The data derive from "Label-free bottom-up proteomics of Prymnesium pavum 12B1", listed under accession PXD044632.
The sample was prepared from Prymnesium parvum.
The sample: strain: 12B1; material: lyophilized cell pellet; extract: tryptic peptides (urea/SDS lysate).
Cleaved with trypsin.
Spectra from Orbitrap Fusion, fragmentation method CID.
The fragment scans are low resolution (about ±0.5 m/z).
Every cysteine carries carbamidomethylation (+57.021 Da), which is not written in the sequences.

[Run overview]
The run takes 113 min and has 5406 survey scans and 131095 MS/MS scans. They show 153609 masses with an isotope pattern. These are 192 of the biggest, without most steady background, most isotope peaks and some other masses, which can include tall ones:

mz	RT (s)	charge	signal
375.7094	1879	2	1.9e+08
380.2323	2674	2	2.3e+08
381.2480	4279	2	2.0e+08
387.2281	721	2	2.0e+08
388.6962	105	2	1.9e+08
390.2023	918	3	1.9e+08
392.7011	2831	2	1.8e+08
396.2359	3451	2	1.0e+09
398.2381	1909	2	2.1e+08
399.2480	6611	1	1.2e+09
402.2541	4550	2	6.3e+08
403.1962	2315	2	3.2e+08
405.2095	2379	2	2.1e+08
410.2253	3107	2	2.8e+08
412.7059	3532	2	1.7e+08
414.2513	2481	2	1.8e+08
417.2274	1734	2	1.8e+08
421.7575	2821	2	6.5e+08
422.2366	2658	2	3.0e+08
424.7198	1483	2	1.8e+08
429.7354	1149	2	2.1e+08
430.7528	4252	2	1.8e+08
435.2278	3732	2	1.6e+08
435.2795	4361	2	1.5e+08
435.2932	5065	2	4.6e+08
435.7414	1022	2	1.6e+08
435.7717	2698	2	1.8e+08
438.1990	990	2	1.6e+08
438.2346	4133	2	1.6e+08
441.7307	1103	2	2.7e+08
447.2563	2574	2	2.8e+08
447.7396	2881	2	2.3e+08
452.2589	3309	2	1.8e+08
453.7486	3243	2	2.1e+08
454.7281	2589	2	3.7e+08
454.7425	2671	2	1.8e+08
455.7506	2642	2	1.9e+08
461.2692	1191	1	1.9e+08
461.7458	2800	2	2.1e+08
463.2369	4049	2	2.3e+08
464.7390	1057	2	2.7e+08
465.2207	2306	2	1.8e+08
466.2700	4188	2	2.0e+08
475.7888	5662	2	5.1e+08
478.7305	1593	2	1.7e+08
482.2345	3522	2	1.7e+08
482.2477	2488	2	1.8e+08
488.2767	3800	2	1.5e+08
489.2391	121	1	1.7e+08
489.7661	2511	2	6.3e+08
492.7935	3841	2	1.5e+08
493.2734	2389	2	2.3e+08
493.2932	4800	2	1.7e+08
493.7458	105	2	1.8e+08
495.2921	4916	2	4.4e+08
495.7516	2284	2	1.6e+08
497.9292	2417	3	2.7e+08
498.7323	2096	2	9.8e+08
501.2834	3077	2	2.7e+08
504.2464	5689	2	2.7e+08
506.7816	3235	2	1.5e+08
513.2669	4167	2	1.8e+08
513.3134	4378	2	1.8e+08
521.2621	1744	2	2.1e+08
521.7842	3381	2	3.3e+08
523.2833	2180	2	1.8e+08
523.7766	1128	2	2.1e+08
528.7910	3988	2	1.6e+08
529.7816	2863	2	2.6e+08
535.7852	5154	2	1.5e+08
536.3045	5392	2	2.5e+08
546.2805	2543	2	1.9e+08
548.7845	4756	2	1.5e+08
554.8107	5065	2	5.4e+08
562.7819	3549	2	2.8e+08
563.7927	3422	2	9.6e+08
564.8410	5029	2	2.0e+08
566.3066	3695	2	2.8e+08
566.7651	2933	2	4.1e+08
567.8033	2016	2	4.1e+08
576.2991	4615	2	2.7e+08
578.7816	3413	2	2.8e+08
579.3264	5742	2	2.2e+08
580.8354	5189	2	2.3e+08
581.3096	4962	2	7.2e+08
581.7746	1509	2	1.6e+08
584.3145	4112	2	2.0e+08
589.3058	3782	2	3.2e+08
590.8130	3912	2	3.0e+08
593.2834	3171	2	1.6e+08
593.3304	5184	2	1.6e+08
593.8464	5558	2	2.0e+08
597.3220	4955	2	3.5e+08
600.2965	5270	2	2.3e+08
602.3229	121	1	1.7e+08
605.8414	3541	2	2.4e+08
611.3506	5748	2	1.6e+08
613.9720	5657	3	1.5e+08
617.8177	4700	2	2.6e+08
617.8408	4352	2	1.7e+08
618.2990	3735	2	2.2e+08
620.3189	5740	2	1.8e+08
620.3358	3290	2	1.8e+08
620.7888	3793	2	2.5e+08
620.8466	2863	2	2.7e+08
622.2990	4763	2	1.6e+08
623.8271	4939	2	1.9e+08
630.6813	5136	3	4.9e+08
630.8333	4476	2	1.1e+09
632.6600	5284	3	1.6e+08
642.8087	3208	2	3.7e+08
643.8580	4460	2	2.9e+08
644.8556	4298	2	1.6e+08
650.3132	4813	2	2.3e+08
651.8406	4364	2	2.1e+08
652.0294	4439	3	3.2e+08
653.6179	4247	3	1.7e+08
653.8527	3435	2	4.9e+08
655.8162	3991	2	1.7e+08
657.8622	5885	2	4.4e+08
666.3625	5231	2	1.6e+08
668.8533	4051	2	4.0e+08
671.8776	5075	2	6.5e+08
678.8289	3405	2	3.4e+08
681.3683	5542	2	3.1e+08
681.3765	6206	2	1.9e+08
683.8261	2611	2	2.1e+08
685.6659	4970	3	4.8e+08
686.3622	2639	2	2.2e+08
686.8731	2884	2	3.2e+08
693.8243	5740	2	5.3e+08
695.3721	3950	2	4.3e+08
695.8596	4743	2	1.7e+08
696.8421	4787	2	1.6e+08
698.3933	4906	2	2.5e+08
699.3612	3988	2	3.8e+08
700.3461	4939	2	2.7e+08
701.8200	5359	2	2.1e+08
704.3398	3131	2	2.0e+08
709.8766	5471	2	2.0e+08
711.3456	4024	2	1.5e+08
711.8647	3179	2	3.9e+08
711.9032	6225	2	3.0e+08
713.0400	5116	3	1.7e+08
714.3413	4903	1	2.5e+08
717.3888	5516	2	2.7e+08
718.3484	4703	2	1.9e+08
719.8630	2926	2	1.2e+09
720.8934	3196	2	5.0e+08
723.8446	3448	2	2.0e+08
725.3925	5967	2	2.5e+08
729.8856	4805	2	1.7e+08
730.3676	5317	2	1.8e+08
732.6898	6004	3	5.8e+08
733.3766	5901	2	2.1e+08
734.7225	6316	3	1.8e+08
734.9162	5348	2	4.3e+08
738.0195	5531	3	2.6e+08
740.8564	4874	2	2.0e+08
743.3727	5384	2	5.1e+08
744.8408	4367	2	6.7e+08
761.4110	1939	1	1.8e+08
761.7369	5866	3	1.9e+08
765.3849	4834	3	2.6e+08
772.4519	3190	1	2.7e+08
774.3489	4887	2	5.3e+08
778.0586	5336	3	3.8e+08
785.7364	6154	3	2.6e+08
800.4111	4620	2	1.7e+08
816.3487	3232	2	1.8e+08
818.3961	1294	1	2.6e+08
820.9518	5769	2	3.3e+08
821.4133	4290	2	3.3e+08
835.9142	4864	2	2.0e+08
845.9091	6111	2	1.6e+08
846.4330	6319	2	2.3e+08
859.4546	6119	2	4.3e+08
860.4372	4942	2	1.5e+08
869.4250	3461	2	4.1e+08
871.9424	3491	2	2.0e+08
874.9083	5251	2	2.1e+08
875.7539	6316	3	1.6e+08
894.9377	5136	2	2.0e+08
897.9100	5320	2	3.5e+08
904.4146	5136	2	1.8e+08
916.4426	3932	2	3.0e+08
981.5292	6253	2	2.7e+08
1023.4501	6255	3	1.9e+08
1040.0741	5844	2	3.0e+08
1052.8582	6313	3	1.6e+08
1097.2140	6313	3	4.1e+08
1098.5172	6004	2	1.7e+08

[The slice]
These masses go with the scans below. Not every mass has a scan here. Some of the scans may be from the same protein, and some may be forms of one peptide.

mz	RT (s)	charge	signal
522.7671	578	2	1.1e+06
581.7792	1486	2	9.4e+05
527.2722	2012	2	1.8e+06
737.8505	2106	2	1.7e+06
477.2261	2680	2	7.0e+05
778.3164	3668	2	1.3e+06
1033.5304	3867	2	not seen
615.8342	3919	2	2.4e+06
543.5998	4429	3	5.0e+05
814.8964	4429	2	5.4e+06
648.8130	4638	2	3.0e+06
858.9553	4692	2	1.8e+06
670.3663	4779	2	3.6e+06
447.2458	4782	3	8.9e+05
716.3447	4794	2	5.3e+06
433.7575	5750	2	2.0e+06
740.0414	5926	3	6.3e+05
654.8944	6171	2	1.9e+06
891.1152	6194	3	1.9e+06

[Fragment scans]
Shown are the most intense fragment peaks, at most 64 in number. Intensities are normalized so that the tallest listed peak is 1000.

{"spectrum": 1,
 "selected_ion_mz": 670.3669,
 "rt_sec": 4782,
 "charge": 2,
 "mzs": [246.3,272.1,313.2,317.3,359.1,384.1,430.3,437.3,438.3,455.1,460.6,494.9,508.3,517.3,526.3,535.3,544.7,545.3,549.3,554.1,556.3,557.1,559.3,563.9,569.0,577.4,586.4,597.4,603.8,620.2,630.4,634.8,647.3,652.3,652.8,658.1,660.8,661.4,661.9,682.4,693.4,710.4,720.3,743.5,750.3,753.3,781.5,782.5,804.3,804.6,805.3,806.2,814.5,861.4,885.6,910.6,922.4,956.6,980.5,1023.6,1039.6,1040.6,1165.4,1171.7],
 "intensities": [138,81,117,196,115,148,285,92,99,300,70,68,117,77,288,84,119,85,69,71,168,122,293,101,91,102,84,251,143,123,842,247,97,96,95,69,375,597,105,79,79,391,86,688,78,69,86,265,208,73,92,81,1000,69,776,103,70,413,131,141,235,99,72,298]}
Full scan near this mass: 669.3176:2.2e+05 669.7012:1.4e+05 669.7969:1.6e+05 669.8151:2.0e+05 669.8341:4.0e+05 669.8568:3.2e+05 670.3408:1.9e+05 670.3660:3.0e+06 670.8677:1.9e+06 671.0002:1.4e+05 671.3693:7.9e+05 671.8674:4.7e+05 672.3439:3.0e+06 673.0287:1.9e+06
Sequence: APSQAAALAELAAR, probability 0.99
Protein: Uncharacterized protein (AB1Y20_011823, A0AB34IHM2)
Peak annotations:
| m/z | ion |
|---|---|
| 246.3 | y2 |
| 317.3 | y3 |
| 430.3 | y4 |
| 559.3 | y5 |
| 630.4 | y6 |
| 743.5 | y7 |
| 814.5 | y8 |
| 885.6 | y9 |
| 956.6 | y10 |
| 1171.7 | y12 |
| 586.4 | y12^2+ |
| 634.8 | y13^2+ |
| 384.1 | b4 |
| 455.1 | b5 |
| 526.3 | b6 |
| 597.4 | b7 |
| 710.4 | b8 |
| 781.5 | b9 |
| 910.6 | b10 |
| 1023.6 | b11 |
| 437.3 | b5-H2O |
| 438.3 | b5-NH3 |
| 508.3 | b6-H2O |
| 693.4 | b8-NH3 |
| 682.4 | a8 |
| 661.4 | p-H2O^2+ |

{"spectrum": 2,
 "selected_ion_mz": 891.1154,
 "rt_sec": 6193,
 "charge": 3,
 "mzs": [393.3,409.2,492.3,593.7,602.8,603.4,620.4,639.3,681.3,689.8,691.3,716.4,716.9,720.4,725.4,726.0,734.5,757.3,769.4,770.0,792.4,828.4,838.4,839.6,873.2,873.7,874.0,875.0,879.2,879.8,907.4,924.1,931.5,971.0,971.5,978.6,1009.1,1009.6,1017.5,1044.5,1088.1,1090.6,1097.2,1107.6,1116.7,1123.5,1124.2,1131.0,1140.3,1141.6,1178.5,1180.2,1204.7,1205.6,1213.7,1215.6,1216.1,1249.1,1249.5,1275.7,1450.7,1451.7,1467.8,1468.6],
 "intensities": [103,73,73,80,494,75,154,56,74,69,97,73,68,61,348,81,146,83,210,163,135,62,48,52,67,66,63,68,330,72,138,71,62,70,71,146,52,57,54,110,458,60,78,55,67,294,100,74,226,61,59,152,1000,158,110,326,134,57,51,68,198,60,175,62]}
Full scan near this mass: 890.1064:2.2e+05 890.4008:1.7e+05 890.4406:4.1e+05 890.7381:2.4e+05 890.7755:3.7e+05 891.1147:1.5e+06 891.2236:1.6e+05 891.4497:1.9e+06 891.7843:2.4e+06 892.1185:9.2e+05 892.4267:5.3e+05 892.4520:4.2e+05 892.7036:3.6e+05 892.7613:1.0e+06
Sequence: QIALASFDQAIHTAPEADTAQVFAR, probability 0.99
Protein: Peptidase M3A/M3B catalytic domain-containing protein (AB1Y20_023478, A0AB34JGU1)
Peak annotations:
| m/z | ion |
|---|---|
| 393.3 | y3 |
| 492.3 | y4 |
| 620.4 | y5 |
| 691.3 | y6 |
| 792.4 | y7 |
| 907.4 | y8 |
| 978.6 | y9 |
| 1107.6 | y10 |
| 1204.7 | y11 |
| 602.8 | y11^2+ |
| 1275.7 | y12 |
| 757.3 | y14^2+ |
| 971.0 | y18^2+ |
| 1044.5 | y19^2+ |
| 1088.1 | y20^2+ |
| 1123.5 | y21^2+ |
| 1180.2 | y22^2+ |
| 1215.6 | y23^2+ |
| 1467.8 | b14 |
| 734.5 | b14^2+ |
| 1140.3 | b22^2+ |
| 1213.7 | b23^2+ |
| 1249.1 | b24^2+ |
| 409.2 | b4-NH3 |
| 828.4 | b8-H2O |
| 1141.6 | b11-NH3 |
| 639.3 | b12-H2O^2+ |
| 1450.7 | b14-NH3 |
| 725.4 | b14-H2O^2+ |
| 838.4 | b16-H2O^2+ |
| 931.5 | b18-H2O^2+ |
| 1205.6 | y11 iso1 |
| 1451.7 | b14-NH3 iso1 |
| 1468.6 | b14 iso1 |

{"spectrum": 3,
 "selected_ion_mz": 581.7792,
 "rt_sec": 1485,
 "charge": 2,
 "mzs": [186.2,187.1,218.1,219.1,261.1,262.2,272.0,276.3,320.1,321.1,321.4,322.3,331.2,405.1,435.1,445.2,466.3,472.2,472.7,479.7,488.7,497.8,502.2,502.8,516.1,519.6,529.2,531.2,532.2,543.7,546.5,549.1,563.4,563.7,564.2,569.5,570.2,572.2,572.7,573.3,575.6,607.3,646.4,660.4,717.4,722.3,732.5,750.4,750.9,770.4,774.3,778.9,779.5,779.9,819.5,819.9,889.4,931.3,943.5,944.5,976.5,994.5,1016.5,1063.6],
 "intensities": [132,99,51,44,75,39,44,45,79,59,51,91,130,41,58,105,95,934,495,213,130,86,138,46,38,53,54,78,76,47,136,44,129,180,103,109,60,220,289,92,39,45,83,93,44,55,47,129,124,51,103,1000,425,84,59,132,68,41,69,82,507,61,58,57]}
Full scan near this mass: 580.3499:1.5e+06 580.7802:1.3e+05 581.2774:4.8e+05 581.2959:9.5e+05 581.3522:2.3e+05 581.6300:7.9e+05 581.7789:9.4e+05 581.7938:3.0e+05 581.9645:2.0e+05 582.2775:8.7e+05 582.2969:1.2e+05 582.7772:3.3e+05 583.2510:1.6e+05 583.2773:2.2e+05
Sequence: VSSDNEAELAK, probability 0.99
Protein: ODAD1 central coiled coil region domain-containing protein (AB1Y20_016491, A0AB34ICS3)
Peak annotations:
| m/z | ion |
|---|---|
| 218.1 | y2 |
| 331.2 | y3 |
| 531.2 | y5 |
| 660.4 | y6 |
| 774.3 | y7 |
| 889.4 | y8 |
| 445.2 | y8^2+ |
| 976.5 | y9 |
| 488.7 | y9^2+ |
| 1063.6 | y10 |
| 187.1 | b2 |
| 1016.5 | b10 |
| 572.7 | p-H2O^2+ |

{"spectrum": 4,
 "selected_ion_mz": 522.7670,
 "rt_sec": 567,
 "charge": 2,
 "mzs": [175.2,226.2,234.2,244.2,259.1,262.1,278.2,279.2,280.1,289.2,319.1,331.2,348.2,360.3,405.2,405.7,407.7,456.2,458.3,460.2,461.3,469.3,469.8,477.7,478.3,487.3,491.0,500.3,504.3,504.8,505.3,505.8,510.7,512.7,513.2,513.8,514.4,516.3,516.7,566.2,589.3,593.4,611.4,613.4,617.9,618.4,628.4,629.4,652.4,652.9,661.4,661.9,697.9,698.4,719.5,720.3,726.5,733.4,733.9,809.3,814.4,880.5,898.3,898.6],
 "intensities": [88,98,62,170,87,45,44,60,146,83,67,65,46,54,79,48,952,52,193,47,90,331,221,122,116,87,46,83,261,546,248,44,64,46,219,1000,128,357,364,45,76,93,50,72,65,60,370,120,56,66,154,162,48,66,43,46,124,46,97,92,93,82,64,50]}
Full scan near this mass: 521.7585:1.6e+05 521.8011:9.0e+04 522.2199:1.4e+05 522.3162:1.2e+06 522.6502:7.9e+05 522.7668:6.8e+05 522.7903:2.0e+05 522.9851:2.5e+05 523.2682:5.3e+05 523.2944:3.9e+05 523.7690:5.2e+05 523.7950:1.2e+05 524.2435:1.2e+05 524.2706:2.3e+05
Sequence: ETPQQTAAAK, probability 0.99
Protein: Uncharacterized protein (AB1Y20_011823, A0AB34IHM2)
Peak annotations:
| m/z | ion |
|---|---|
| 289.2 | y3 |
| 360.3 | y4 |
| 461.3 | y5 |
| 589.3 | y6 |
| 814.4 | y8 |
| 407.7 | y8^2+ |
| 458.3 | y9^2+ |
| 456.2 | b4 |
| 566.2 | b5-H2O |
| 809.3 | b8-H2O |
| 880.5 | b9-H2O |
| 513.8 | p-H2O^2+ |

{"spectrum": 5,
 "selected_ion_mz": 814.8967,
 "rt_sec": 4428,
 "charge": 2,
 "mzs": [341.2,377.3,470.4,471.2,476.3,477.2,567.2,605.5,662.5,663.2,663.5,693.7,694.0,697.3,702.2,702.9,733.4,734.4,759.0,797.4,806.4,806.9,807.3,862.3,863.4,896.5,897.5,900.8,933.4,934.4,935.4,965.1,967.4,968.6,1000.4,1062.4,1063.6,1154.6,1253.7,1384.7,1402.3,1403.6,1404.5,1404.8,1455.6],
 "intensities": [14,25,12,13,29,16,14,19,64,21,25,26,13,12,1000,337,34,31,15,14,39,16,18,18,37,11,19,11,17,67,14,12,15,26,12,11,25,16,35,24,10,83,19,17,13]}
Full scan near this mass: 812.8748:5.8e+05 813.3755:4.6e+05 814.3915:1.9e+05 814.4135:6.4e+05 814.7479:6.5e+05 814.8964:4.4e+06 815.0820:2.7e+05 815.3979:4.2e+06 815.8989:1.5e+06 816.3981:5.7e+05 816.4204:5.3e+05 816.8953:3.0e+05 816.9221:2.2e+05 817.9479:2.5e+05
Sequence: LLPNEEAEAGEVMAR, probability 0.99
Protein: Mercuric reductase (AB1Y20_007102, A0AB34J2A8)
Peak annotations:
| m/z | ion |
|---|---|
| 377.3 | y3 |
| 476.3 | y4 |
| 662.5 | y6 |
| 733.4 | y7 |
| 702.2 | y13^2+ |
| 1384.7 | y13-H2O |

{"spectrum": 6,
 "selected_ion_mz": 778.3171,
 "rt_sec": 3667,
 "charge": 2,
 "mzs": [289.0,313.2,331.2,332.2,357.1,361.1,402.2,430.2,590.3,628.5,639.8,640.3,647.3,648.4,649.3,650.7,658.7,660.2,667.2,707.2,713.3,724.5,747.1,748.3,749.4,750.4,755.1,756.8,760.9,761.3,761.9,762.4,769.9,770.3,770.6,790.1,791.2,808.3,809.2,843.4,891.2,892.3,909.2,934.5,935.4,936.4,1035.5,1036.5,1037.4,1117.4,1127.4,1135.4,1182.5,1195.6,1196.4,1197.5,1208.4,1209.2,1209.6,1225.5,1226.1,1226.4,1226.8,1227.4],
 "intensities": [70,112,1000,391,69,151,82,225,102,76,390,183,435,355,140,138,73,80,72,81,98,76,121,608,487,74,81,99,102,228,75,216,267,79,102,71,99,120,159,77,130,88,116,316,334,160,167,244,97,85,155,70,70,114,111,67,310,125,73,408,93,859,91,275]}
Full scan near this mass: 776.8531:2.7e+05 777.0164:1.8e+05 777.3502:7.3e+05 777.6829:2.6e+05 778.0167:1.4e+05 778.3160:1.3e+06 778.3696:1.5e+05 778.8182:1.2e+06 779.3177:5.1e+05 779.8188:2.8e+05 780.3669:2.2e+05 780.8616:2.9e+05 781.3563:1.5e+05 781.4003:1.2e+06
Sequence: MGGDCTWTGCVPSK, probability 0.99
Protein: Mercuric reductase (AB1Y20_007102, A0AB34J2A8)
Peak annotations:
| m/z | ion |
|---|---|
| 331.2 | y3 |
| 430.2 | y4 |
| 590.3 | y5 |
| 647.3 | y6 |
| 748.3 | y7 |
| 934.5 | y8 |
| 1035.5 | y9 |
| 1195.6 | y10 |
| 361.1 | b4 |
| 808.3 | b7 |
| 909.2 | b8 |
| 1225.5 | b11 |
| 313.2 | y3-H2O |
| 790.1 | b7-H2O |
| 891.2 | b8-H2O |
| 892.3 | b8-H2O iso1 |

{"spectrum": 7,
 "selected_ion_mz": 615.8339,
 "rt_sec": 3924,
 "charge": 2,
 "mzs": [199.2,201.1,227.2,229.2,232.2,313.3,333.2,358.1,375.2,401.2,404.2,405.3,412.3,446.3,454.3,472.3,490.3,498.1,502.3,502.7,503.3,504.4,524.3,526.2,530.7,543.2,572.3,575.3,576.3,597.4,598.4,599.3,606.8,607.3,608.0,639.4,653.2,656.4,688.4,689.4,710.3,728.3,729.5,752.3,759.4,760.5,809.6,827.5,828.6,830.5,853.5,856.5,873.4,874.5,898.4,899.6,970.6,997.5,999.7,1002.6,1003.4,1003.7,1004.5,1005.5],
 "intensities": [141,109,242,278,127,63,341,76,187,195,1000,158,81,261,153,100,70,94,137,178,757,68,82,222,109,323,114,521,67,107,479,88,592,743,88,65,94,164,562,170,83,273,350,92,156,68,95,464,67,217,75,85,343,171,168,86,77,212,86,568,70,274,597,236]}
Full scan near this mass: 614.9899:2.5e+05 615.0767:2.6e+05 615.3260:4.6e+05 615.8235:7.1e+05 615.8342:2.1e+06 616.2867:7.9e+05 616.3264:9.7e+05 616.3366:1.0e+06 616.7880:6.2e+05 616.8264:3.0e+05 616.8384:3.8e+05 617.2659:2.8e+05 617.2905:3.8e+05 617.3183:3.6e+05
Sequence: VEGDTLLVATGR, probability 0.99
Protein: Mercuric reductase (AB1Y20_007102, A0AB34J2A8)
Peak annotations:
| m/z | ion |
|---|---|
| 232.2 | y2 |
| 333.2 | y3 |
| 404.2 | y4 |
| 503.3 | y5 |
| 729.5 | y7 |
| 830.5 | y8 |
| 1002.6 | y10 |
| 229.2 | b2 |
| 401.2 | b4 |
| 502.3 | b5 |
| 728.3 | b7 |
| 827.5 | b8 |
| 898.4 | b9 |
| 999.7 | b10 |
| 597.4 | b6-H2O |
| 710.3 | b7-H2O |
| 809.6 | b8-H2O |
| 201.1 | a2 |
| 606.8 | p-H2O^2+ |
| 405.3 | y4 iso1 |
| 504.4 | y5 iso1 |
| 828.6 | b8 iso1 |
| 899.6 | b9 iso1 |

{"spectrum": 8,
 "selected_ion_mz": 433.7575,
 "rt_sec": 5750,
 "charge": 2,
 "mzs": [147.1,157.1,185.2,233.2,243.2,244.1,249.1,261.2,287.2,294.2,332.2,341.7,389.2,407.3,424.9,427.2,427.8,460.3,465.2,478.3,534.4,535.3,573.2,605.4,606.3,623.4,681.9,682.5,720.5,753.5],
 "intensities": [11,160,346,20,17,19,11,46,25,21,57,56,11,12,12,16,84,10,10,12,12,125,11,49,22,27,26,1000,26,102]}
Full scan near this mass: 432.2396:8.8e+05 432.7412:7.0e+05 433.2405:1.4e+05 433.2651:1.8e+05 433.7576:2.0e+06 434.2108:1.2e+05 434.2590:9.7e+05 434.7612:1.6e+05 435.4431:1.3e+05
Sequence: LAFGALFK, probability 0.99
Protein: Peptidase M3A/M3B catalytic domain-containing protein (AB1Y20_023478, A0AB34JGU1)
Peak annotations:
| m/z | ion |
|---|---|
| 147.1 | y1 |
| 294.2 | y2 |
| 407.3 | y3 |
| 535.3 | y5 |
| 682.5 | y6 |
| 341.7 | y6^2+ |
| 753.5 | y7 |
| 185.2 | b2 |
| 332.2 | b3 |
| 720.5 | b7 |
| 157.1 | a2 |

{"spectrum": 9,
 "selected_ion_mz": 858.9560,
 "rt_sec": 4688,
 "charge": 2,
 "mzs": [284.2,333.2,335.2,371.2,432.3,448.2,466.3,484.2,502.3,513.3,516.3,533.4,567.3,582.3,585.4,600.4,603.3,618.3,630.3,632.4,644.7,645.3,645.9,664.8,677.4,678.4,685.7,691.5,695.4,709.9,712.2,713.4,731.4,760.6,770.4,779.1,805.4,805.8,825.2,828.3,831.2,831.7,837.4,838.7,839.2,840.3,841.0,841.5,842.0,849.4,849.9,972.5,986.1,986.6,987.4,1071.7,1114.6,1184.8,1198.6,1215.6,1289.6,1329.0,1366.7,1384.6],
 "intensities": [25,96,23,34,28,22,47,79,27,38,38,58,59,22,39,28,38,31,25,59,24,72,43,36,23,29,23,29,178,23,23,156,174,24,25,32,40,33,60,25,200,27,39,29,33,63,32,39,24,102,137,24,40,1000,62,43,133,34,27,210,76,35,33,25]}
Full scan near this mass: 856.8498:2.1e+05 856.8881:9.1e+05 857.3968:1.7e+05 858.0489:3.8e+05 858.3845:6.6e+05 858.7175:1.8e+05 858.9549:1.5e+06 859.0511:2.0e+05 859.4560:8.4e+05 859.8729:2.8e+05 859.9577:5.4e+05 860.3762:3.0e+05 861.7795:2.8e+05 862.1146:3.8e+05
Sequence: STLSITQPDGAITVSAR, probability 0.99
Protein: Mercuric reductase (AB1Y20_007102, A0AB34J2A8)
Peak annotations:
| m/z | ion |
|---|---|
| 333.2 | y3 |
| 432.3 | y4 |
| 533.4 | y5 |
| 986.6 | y10 |
| 1114.6 | y11 |
| 1215.6 | y12 |
| 664.8 | y13^2+ |
| 502.3 | b5 |
| 603.3 | b6 |
| 731.4 | b7 |
| 1071.7 | b11 |
| 516.3 | y5-NH3 |
| 1198.6 | y12-NH3 |
| 284.2 | b3-H2O |
| 371.2 | b4-H2O |
| 484.2 | b5-H2O |
| 585.4 | b6-H2O |
| 713.4 | b7-H2O |
| 1366.7 | b14-H2O |
| 849.9 | p-H2O^2+ |
| 987.4 | y10 iso1 |

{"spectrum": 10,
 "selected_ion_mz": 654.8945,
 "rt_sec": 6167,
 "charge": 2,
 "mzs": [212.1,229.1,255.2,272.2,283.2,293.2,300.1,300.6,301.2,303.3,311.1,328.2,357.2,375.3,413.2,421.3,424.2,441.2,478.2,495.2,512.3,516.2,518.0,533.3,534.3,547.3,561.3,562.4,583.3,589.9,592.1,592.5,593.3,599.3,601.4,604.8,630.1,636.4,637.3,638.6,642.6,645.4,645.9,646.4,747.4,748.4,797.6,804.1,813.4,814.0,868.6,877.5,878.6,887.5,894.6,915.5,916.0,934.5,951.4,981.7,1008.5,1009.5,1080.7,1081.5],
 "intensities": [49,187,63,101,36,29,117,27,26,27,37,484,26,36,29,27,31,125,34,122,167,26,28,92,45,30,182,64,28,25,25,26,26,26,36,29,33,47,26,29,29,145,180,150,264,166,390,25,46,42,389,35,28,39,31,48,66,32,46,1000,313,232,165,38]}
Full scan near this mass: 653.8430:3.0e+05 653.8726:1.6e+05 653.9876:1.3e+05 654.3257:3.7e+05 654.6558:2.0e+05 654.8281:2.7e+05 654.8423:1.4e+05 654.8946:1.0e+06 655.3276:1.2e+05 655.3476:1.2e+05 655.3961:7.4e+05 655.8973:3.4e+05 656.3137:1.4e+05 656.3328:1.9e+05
Sequence: NNVLAPVLLLDK, probability 0.99
Protein: AP complex subunit sigma (AB1Y20_003708, A0AB34J7R1)
Peak annotations:
| m/z | ion |
|---|---|
| 375.3 | y3 |
| 601.4 | y5 |
| 797.6 | y7 |
| 868.6 | y8 |
| 981.7 | y9 |
| 1080.7 | y10 |
| 229.1 | b2 |
| 328.2 | b3 |
| 441.2 | b4 |
| 512.3 | b5 |
| 934.5 | b9 |
| 357.2 | y3-H2O |
| 583.3 | y5-H2O |
| 212.1 | b2-NH3 |
| 311.1 | b3-NH3 |
| 424.2 | b4-NH3 |
| 495.2 | b5-NH3 |
| 300.1 | a3 |
| 413.2 | a4 |
| 645.9 | p-H2O^2+ |
| 1081.5 | y10 iso1 |

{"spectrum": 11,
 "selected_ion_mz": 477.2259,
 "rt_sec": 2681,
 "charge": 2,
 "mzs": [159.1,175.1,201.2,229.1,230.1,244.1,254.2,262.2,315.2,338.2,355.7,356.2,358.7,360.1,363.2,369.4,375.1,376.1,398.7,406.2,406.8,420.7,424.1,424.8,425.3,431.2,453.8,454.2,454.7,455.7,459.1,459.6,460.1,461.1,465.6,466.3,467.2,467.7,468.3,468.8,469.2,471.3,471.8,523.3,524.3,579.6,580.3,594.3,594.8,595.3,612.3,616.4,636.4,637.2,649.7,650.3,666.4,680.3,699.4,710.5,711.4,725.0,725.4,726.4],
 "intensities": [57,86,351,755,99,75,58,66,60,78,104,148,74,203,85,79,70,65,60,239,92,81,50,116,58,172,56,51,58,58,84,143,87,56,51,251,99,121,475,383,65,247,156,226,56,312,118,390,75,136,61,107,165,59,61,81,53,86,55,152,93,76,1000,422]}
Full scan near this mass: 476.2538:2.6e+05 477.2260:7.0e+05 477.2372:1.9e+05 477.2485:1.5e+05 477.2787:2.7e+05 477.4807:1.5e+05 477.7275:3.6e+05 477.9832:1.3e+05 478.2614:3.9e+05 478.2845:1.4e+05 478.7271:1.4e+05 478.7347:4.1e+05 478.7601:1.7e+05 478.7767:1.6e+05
Sequence: VEMAFNSR, probability 0.99
Protein: Peptidase M3A/M3B catalytic domain-containing protein (AB1Y20_023478, A0AB34JGU1)
Peak annotations:
| m/z | ion |
|---|---|
| 175.1 | y1 |
| 262.2 | y2 |
| 523.3 | y4 |
| 594.3 | y5 |
| 725.4 | y6 |
| 363.2 | y6^2+ |
| 229.1 | b2 |
| 360.1 | b3 |
| 431.2 | b4 |
| 244.1 | y2-H2O |
| 201.2 | a2 |
| 468.3 | p-H2O^2+ |
| 524.3 | y4 iso1 |
| 726.4 | y6 iso1 |

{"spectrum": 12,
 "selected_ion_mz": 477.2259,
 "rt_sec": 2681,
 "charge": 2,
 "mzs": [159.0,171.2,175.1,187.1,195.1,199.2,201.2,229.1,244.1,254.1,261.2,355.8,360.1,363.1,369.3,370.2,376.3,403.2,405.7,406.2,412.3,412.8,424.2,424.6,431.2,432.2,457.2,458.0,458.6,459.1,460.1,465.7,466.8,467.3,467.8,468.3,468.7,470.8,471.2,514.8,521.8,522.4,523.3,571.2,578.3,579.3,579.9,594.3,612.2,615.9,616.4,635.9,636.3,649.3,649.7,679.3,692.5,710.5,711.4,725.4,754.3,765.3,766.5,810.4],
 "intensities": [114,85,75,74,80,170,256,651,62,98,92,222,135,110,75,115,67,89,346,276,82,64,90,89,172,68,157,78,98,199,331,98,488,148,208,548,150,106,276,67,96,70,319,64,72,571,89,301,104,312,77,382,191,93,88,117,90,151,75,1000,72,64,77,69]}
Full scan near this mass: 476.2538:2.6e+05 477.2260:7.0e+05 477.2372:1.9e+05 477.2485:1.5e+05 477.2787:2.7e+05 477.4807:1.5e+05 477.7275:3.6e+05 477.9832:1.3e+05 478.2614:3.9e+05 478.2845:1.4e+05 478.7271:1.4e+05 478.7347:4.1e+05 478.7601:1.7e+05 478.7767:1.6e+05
Same precursor as scan 11 and at about the same time. Shared peaks include that scan's b2, b3, b4, y1, y4, y5 and y6.
Sequence: VEMAFNSR, probability 0.99
Protein: Peptidase M3A/M3B catalytic domain-containing protein (AB1Y20_023478, A0AB34JGU1)
Peak annotations:
| m/z | ion |
|---|---|
| 175.1 | y1 |
| 376.3 | y3 |
| 523.3 | y4 |
| 594.3 | y5 |
| 725.4 | y6 |
| 229.1 | b2 |
| 360.1 | b3 |
| 431.2 | b4 |
| 578.3 | b5 |
| 244.1 | y2-H2O |
| 201.2 | a2 |
| 403.2 | a4 |
| 468.3 | p-H2O^2+ |
| 432.2 | b4 iso1 |

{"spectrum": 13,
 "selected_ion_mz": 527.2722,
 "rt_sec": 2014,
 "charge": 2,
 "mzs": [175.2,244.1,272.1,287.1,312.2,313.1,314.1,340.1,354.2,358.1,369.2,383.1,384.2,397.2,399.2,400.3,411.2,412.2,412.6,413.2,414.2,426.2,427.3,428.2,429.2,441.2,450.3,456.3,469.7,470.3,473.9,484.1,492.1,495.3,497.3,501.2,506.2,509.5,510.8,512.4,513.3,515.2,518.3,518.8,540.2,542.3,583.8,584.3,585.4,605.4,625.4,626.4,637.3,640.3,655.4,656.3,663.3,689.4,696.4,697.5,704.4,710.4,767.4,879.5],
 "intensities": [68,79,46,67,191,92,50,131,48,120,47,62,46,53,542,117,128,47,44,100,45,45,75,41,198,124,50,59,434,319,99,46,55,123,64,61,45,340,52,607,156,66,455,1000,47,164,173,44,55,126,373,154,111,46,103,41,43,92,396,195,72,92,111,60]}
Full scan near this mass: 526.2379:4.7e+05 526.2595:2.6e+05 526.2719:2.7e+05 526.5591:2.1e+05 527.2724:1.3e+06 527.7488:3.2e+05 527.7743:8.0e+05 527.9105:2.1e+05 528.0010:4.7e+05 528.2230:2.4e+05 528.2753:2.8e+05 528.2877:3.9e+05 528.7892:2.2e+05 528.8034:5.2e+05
Sequence: DGGGAALLSHR, probability 0.99
Protein: Peptidase M3A/M3B catalytic domain-containing protein (AB1Y20_023478, A0AB34JGU1)
Peak annotations:
| m/z | ion |
|---|---|
| 175.2 | y1 |
| 312.2 | y2 |
| 399.2 | y3 |
| 512.4 | y4 |
| 625.4 | y5 |
| 696.4 | y6 |
| 767.4 | y7 |
| 441.2 | y9^2+ |
| 469.7 | y10^2+ |
| 287.1 | b4 |
| 358.1 | b5 |
| 429.2 | b6 |
| 542.3 | b7 |
| 655.4 | b8 |
| 879.5 | b10 |
| 495.3 | y4-NH3 |
| 340.1 | b5-H2O |
| 411.2 | b6-H2O |
| 637.3 | b8-H2O |
| 518.3 | p-H2O^2+ |
| 400.3 | y3 iso1 |
| 412.2 | b6-H2O iso1 |
| 513.3 | y4 iso1 |
| 626.4 | y5 iso1 |
| 656.3 | b8 iso1 |
| 697.5 | y6 iso1 |

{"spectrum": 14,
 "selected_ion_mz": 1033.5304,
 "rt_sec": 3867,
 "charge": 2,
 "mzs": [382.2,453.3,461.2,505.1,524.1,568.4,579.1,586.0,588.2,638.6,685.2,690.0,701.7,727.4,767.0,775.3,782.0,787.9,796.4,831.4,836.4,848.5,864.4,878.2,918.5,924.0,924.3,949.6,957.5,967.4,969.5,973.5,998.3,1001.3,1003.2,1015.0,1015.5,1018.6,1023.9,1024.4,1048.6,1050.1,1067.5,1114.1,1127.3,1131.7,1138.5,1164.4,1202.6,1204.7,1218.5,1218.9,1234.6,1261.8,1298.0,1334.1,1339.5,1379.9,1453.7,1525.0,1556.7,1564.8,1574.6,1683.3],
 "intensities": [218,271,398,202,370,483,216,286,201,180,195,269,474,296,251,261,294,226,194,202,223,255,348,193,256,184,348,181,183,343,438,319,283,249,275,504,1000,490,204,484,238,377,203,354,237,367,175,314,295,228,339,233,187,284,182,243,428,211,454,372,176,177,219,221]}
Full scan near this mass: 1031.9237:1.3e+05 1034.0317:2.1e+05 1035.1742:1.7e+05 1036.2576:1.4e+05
Sequence: AASVAAAAGGHALAVTTEGGEVR, probability 0.90
Protein: Mercuric reductase (AB1Y20_007102, A0AB34J2A8)
Peak annotations:
| m/z | ion |
|---|---|
| 848.5 | y8 |
| 1018.6 | y10 |
| 1131.7 | y11 |
| 1202.6 | y12 |
| 1339.5 | y13 |
| 1453.7 | y15 |
| 1525.0 | y16 |
| 998.3 | y22^2+ |
| 727.4 | b10 |
| 864.4 | b11 |
| 1048.6 | b13 |
| 1218.5 | b15 |
| 831.4 | y8-NH3 |
| 382.2 | b5-H2O |
| 453.3 | b6-H2O |
| 524.1 | b7-H2O |
| 836.4 | a11 |
| 1024.4 | p-H2O^2+ |

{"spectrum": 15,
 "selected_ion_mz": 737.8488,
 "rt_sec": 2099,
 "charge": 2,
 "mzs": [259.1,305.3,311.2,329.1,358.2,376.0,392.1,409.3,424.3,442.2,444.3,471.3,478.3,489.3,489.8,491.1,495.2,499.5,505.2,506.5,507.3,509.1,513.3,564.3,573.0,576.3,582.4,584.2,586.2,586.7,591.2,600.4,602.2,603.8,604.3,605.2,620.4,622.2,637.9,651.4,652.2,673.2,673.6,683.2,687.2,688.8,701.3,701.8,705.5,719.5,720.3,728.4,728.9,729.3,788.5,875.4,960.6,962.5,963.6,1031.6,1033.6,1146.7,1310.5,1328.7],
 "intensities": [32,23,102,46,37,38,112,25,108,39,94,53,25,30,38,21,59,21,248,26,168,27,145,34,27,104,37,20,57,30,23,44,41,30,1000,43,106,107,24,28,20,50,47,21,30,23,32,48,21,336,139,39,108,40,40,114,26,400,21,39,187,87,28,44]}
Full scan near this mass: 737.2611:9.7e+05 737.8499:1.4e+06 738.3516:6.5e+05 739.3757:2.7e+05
Sequence: EAQLASSDDNPTVK, probability 0.99
Protein: ODAD1 central coiled coil region domain-containing protein (AB1Y20_016491, A0AB34ICS3)
Peak annotations:
| m/z | ion |
|---|---|
| 444.3 | y4 |
| 788.5 | y7 |
| 875.4 | y8 |
| 962.5 | y9 |
| 1033.6 | y10 |
| 1146.7 | y11 |
| 637.9 | y12^2+ |
| 329.1 | b3 |
| 442.2 | b4 |
| 513.3 | b5 |
| 600.4 | b6 |
| 687.2 | b7 |
| 1031.6 | b10 |
| 311.2 | b3-H2O |
| 424.3 | b4-H2O |
| 495.2 | b5-H2O |
| 582.4 | b6-H2O |
| 1310.5 | b13-H2O |
| 728.9 | p-H2O^2+ |
| 963.6 | y9 iso1 |

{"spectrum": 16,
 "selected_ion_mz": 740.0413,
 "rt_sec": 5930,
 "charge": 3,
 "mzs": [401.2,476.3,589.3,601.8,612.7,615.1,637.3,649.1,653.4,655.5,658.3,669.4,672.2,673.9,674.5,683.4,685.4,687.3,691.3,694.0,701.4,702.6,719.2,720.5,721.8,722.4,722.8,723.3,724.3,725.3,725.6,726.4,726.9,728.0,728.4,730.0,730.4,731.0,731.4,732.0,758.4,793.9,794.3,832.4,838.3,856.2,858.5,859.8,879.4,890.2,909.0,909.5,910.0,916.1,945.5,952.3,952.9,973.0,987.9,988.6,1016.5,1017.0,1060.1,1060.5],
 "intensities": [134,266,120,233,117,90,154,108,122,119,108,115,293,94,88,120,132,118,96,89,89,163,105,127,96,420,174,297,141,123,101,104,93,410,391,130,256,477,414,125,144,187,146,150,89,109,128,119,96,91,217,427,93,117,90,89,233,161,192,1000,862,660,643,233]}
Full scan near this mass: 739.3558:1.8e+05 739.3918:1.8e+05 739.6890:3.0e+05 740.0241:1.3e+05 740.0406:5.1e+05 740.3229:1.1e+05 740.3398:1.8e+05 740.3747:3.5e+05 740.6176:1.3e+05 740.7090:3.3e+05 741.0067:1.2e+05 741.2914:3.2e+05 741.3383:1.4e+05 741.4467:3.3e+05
Sequence: VSSDNEAELAKLDEQITSLR, probability 0.99
Protein: ODAD1 central coiled coil region domain-containing protein (AB1Y20_016491, A0AB34ICS3)
Peak annotations:
| m/z | ion |
|---|---|
| 476.3 | y4 |
| 589.3 | y5 |
| 694.0 | y12^2+ |
| 758.4 | y13^2+ |
| 793.9 | y14^2+ |
| 858.5 | y15^2+ |
| 973.0 | y17^2+ |
| 1017.0 | y18^2+ |
| 1060.1 | y19^2+ |
| 832.4 | b8 |
| 945.5 | b9 |

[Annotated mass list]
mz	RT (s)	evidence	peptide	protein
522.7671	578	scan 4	ETPQQTAAAK	Uncharacterized protein (A0AB34IHM2)
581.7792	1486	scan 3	VSSDNEAELAK	ODAD1 central coiled coil region domain-containing protein (A0AB34ICS3)
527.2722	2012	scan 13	DGGGAALLSHR	Peptidase M3A/M3B catalytic domain-containing protein (A0AB34JGU1)
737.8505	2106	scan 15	EAQLASSDDNPTVK	ODAD1 central coiled coil region domain-containing protein (A0AB34ICS3)
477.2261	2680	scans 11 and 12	VEMAFNSR	Peptidase M3A/M3B catalytic domain-containing protein (A0AB34JGU1)
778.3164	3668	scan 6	MGGDCTWTGCVPSK	Mercuric reductase (A0AB34J2A8)
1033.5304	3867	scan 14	AASVAAAAGGHALAVTTEGGEVR	Mercuric reductase (A0AB34J2A8)
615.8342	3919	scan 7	VEGDTLLVATGR	Mercuric reductase (A0AB34J2A8)
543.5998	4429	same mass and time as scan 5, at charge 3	LLPNEEAEAGEVMAR	Mercuric reductase (A0AB34J2A8)
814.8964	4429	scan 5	LLPNEEAEAGEVMAR	Mercuric reductase (A0AB34J2A8)
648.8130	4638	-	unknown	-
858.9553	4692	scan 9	STLSITQPDGAITVSAR	Mercuric reductase (A0AB34J2A8)
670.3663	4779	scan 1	APSQAAALAELAAR	Uncharacterized protein (A0AB34IHM2)
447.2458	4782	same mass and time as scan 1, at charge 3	APSQAAALAELAAR	Uncharacterized protein (A0AB34IHM2)
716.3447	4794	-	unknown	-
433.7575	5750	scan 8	LAFGALFK	Peptidase M3A/M3B catalytic domain-containing protein (A0AB34JGU1)
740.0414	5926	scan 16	VSSDNEAELAKLDEQITSLR	ODAD1 central coiled coil region domain-containing protein (A0AB34ICS3)
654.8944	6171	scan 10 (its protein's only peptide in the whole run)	NNVLAPVLLLDK	AP complex subunit sigma (A0AB34J7R1) (rests on one peptide)
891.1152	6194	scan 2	QIALASFDQAIHTAPEADTAQVFAR	Peptidase M3A/M3B catalytic domain-containing protein (A0AB34JGU1)

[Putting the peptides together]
- Scans 1 and 4: 2 peptides of Uncharacterized protein (AB1Y20_011823, A0AB34IHM2). These scans cover residues 2-15 and 28-37 of its 415 residues.
- Scans 2, 8, 11, 12 and 13: 4 peptides of Peptidase M3A/M3B catalytic domain-containing protein (AB1Y20_023478, A0AB34JGU1). These scans cover residues 15-22, 275-282, 488-498 and 586-610 of its 711 residues.
- Scans 3, 15 and 16: 3 peptides of ODAD1 central coiled coil region domain-containing protein (AB1Y20_016491, A0AB34ICS3). These scans cover residues 60-79 and 109-122 of its 514 residues.
- Scans 5, 6, 7, 9 and 14: 5 peptides of Mercuric reductase (AB1Y20_007102, A0AB34J2A8). These scans cover residues 48-61, 136-152, 222-236 and 250-284 of its 494 residues.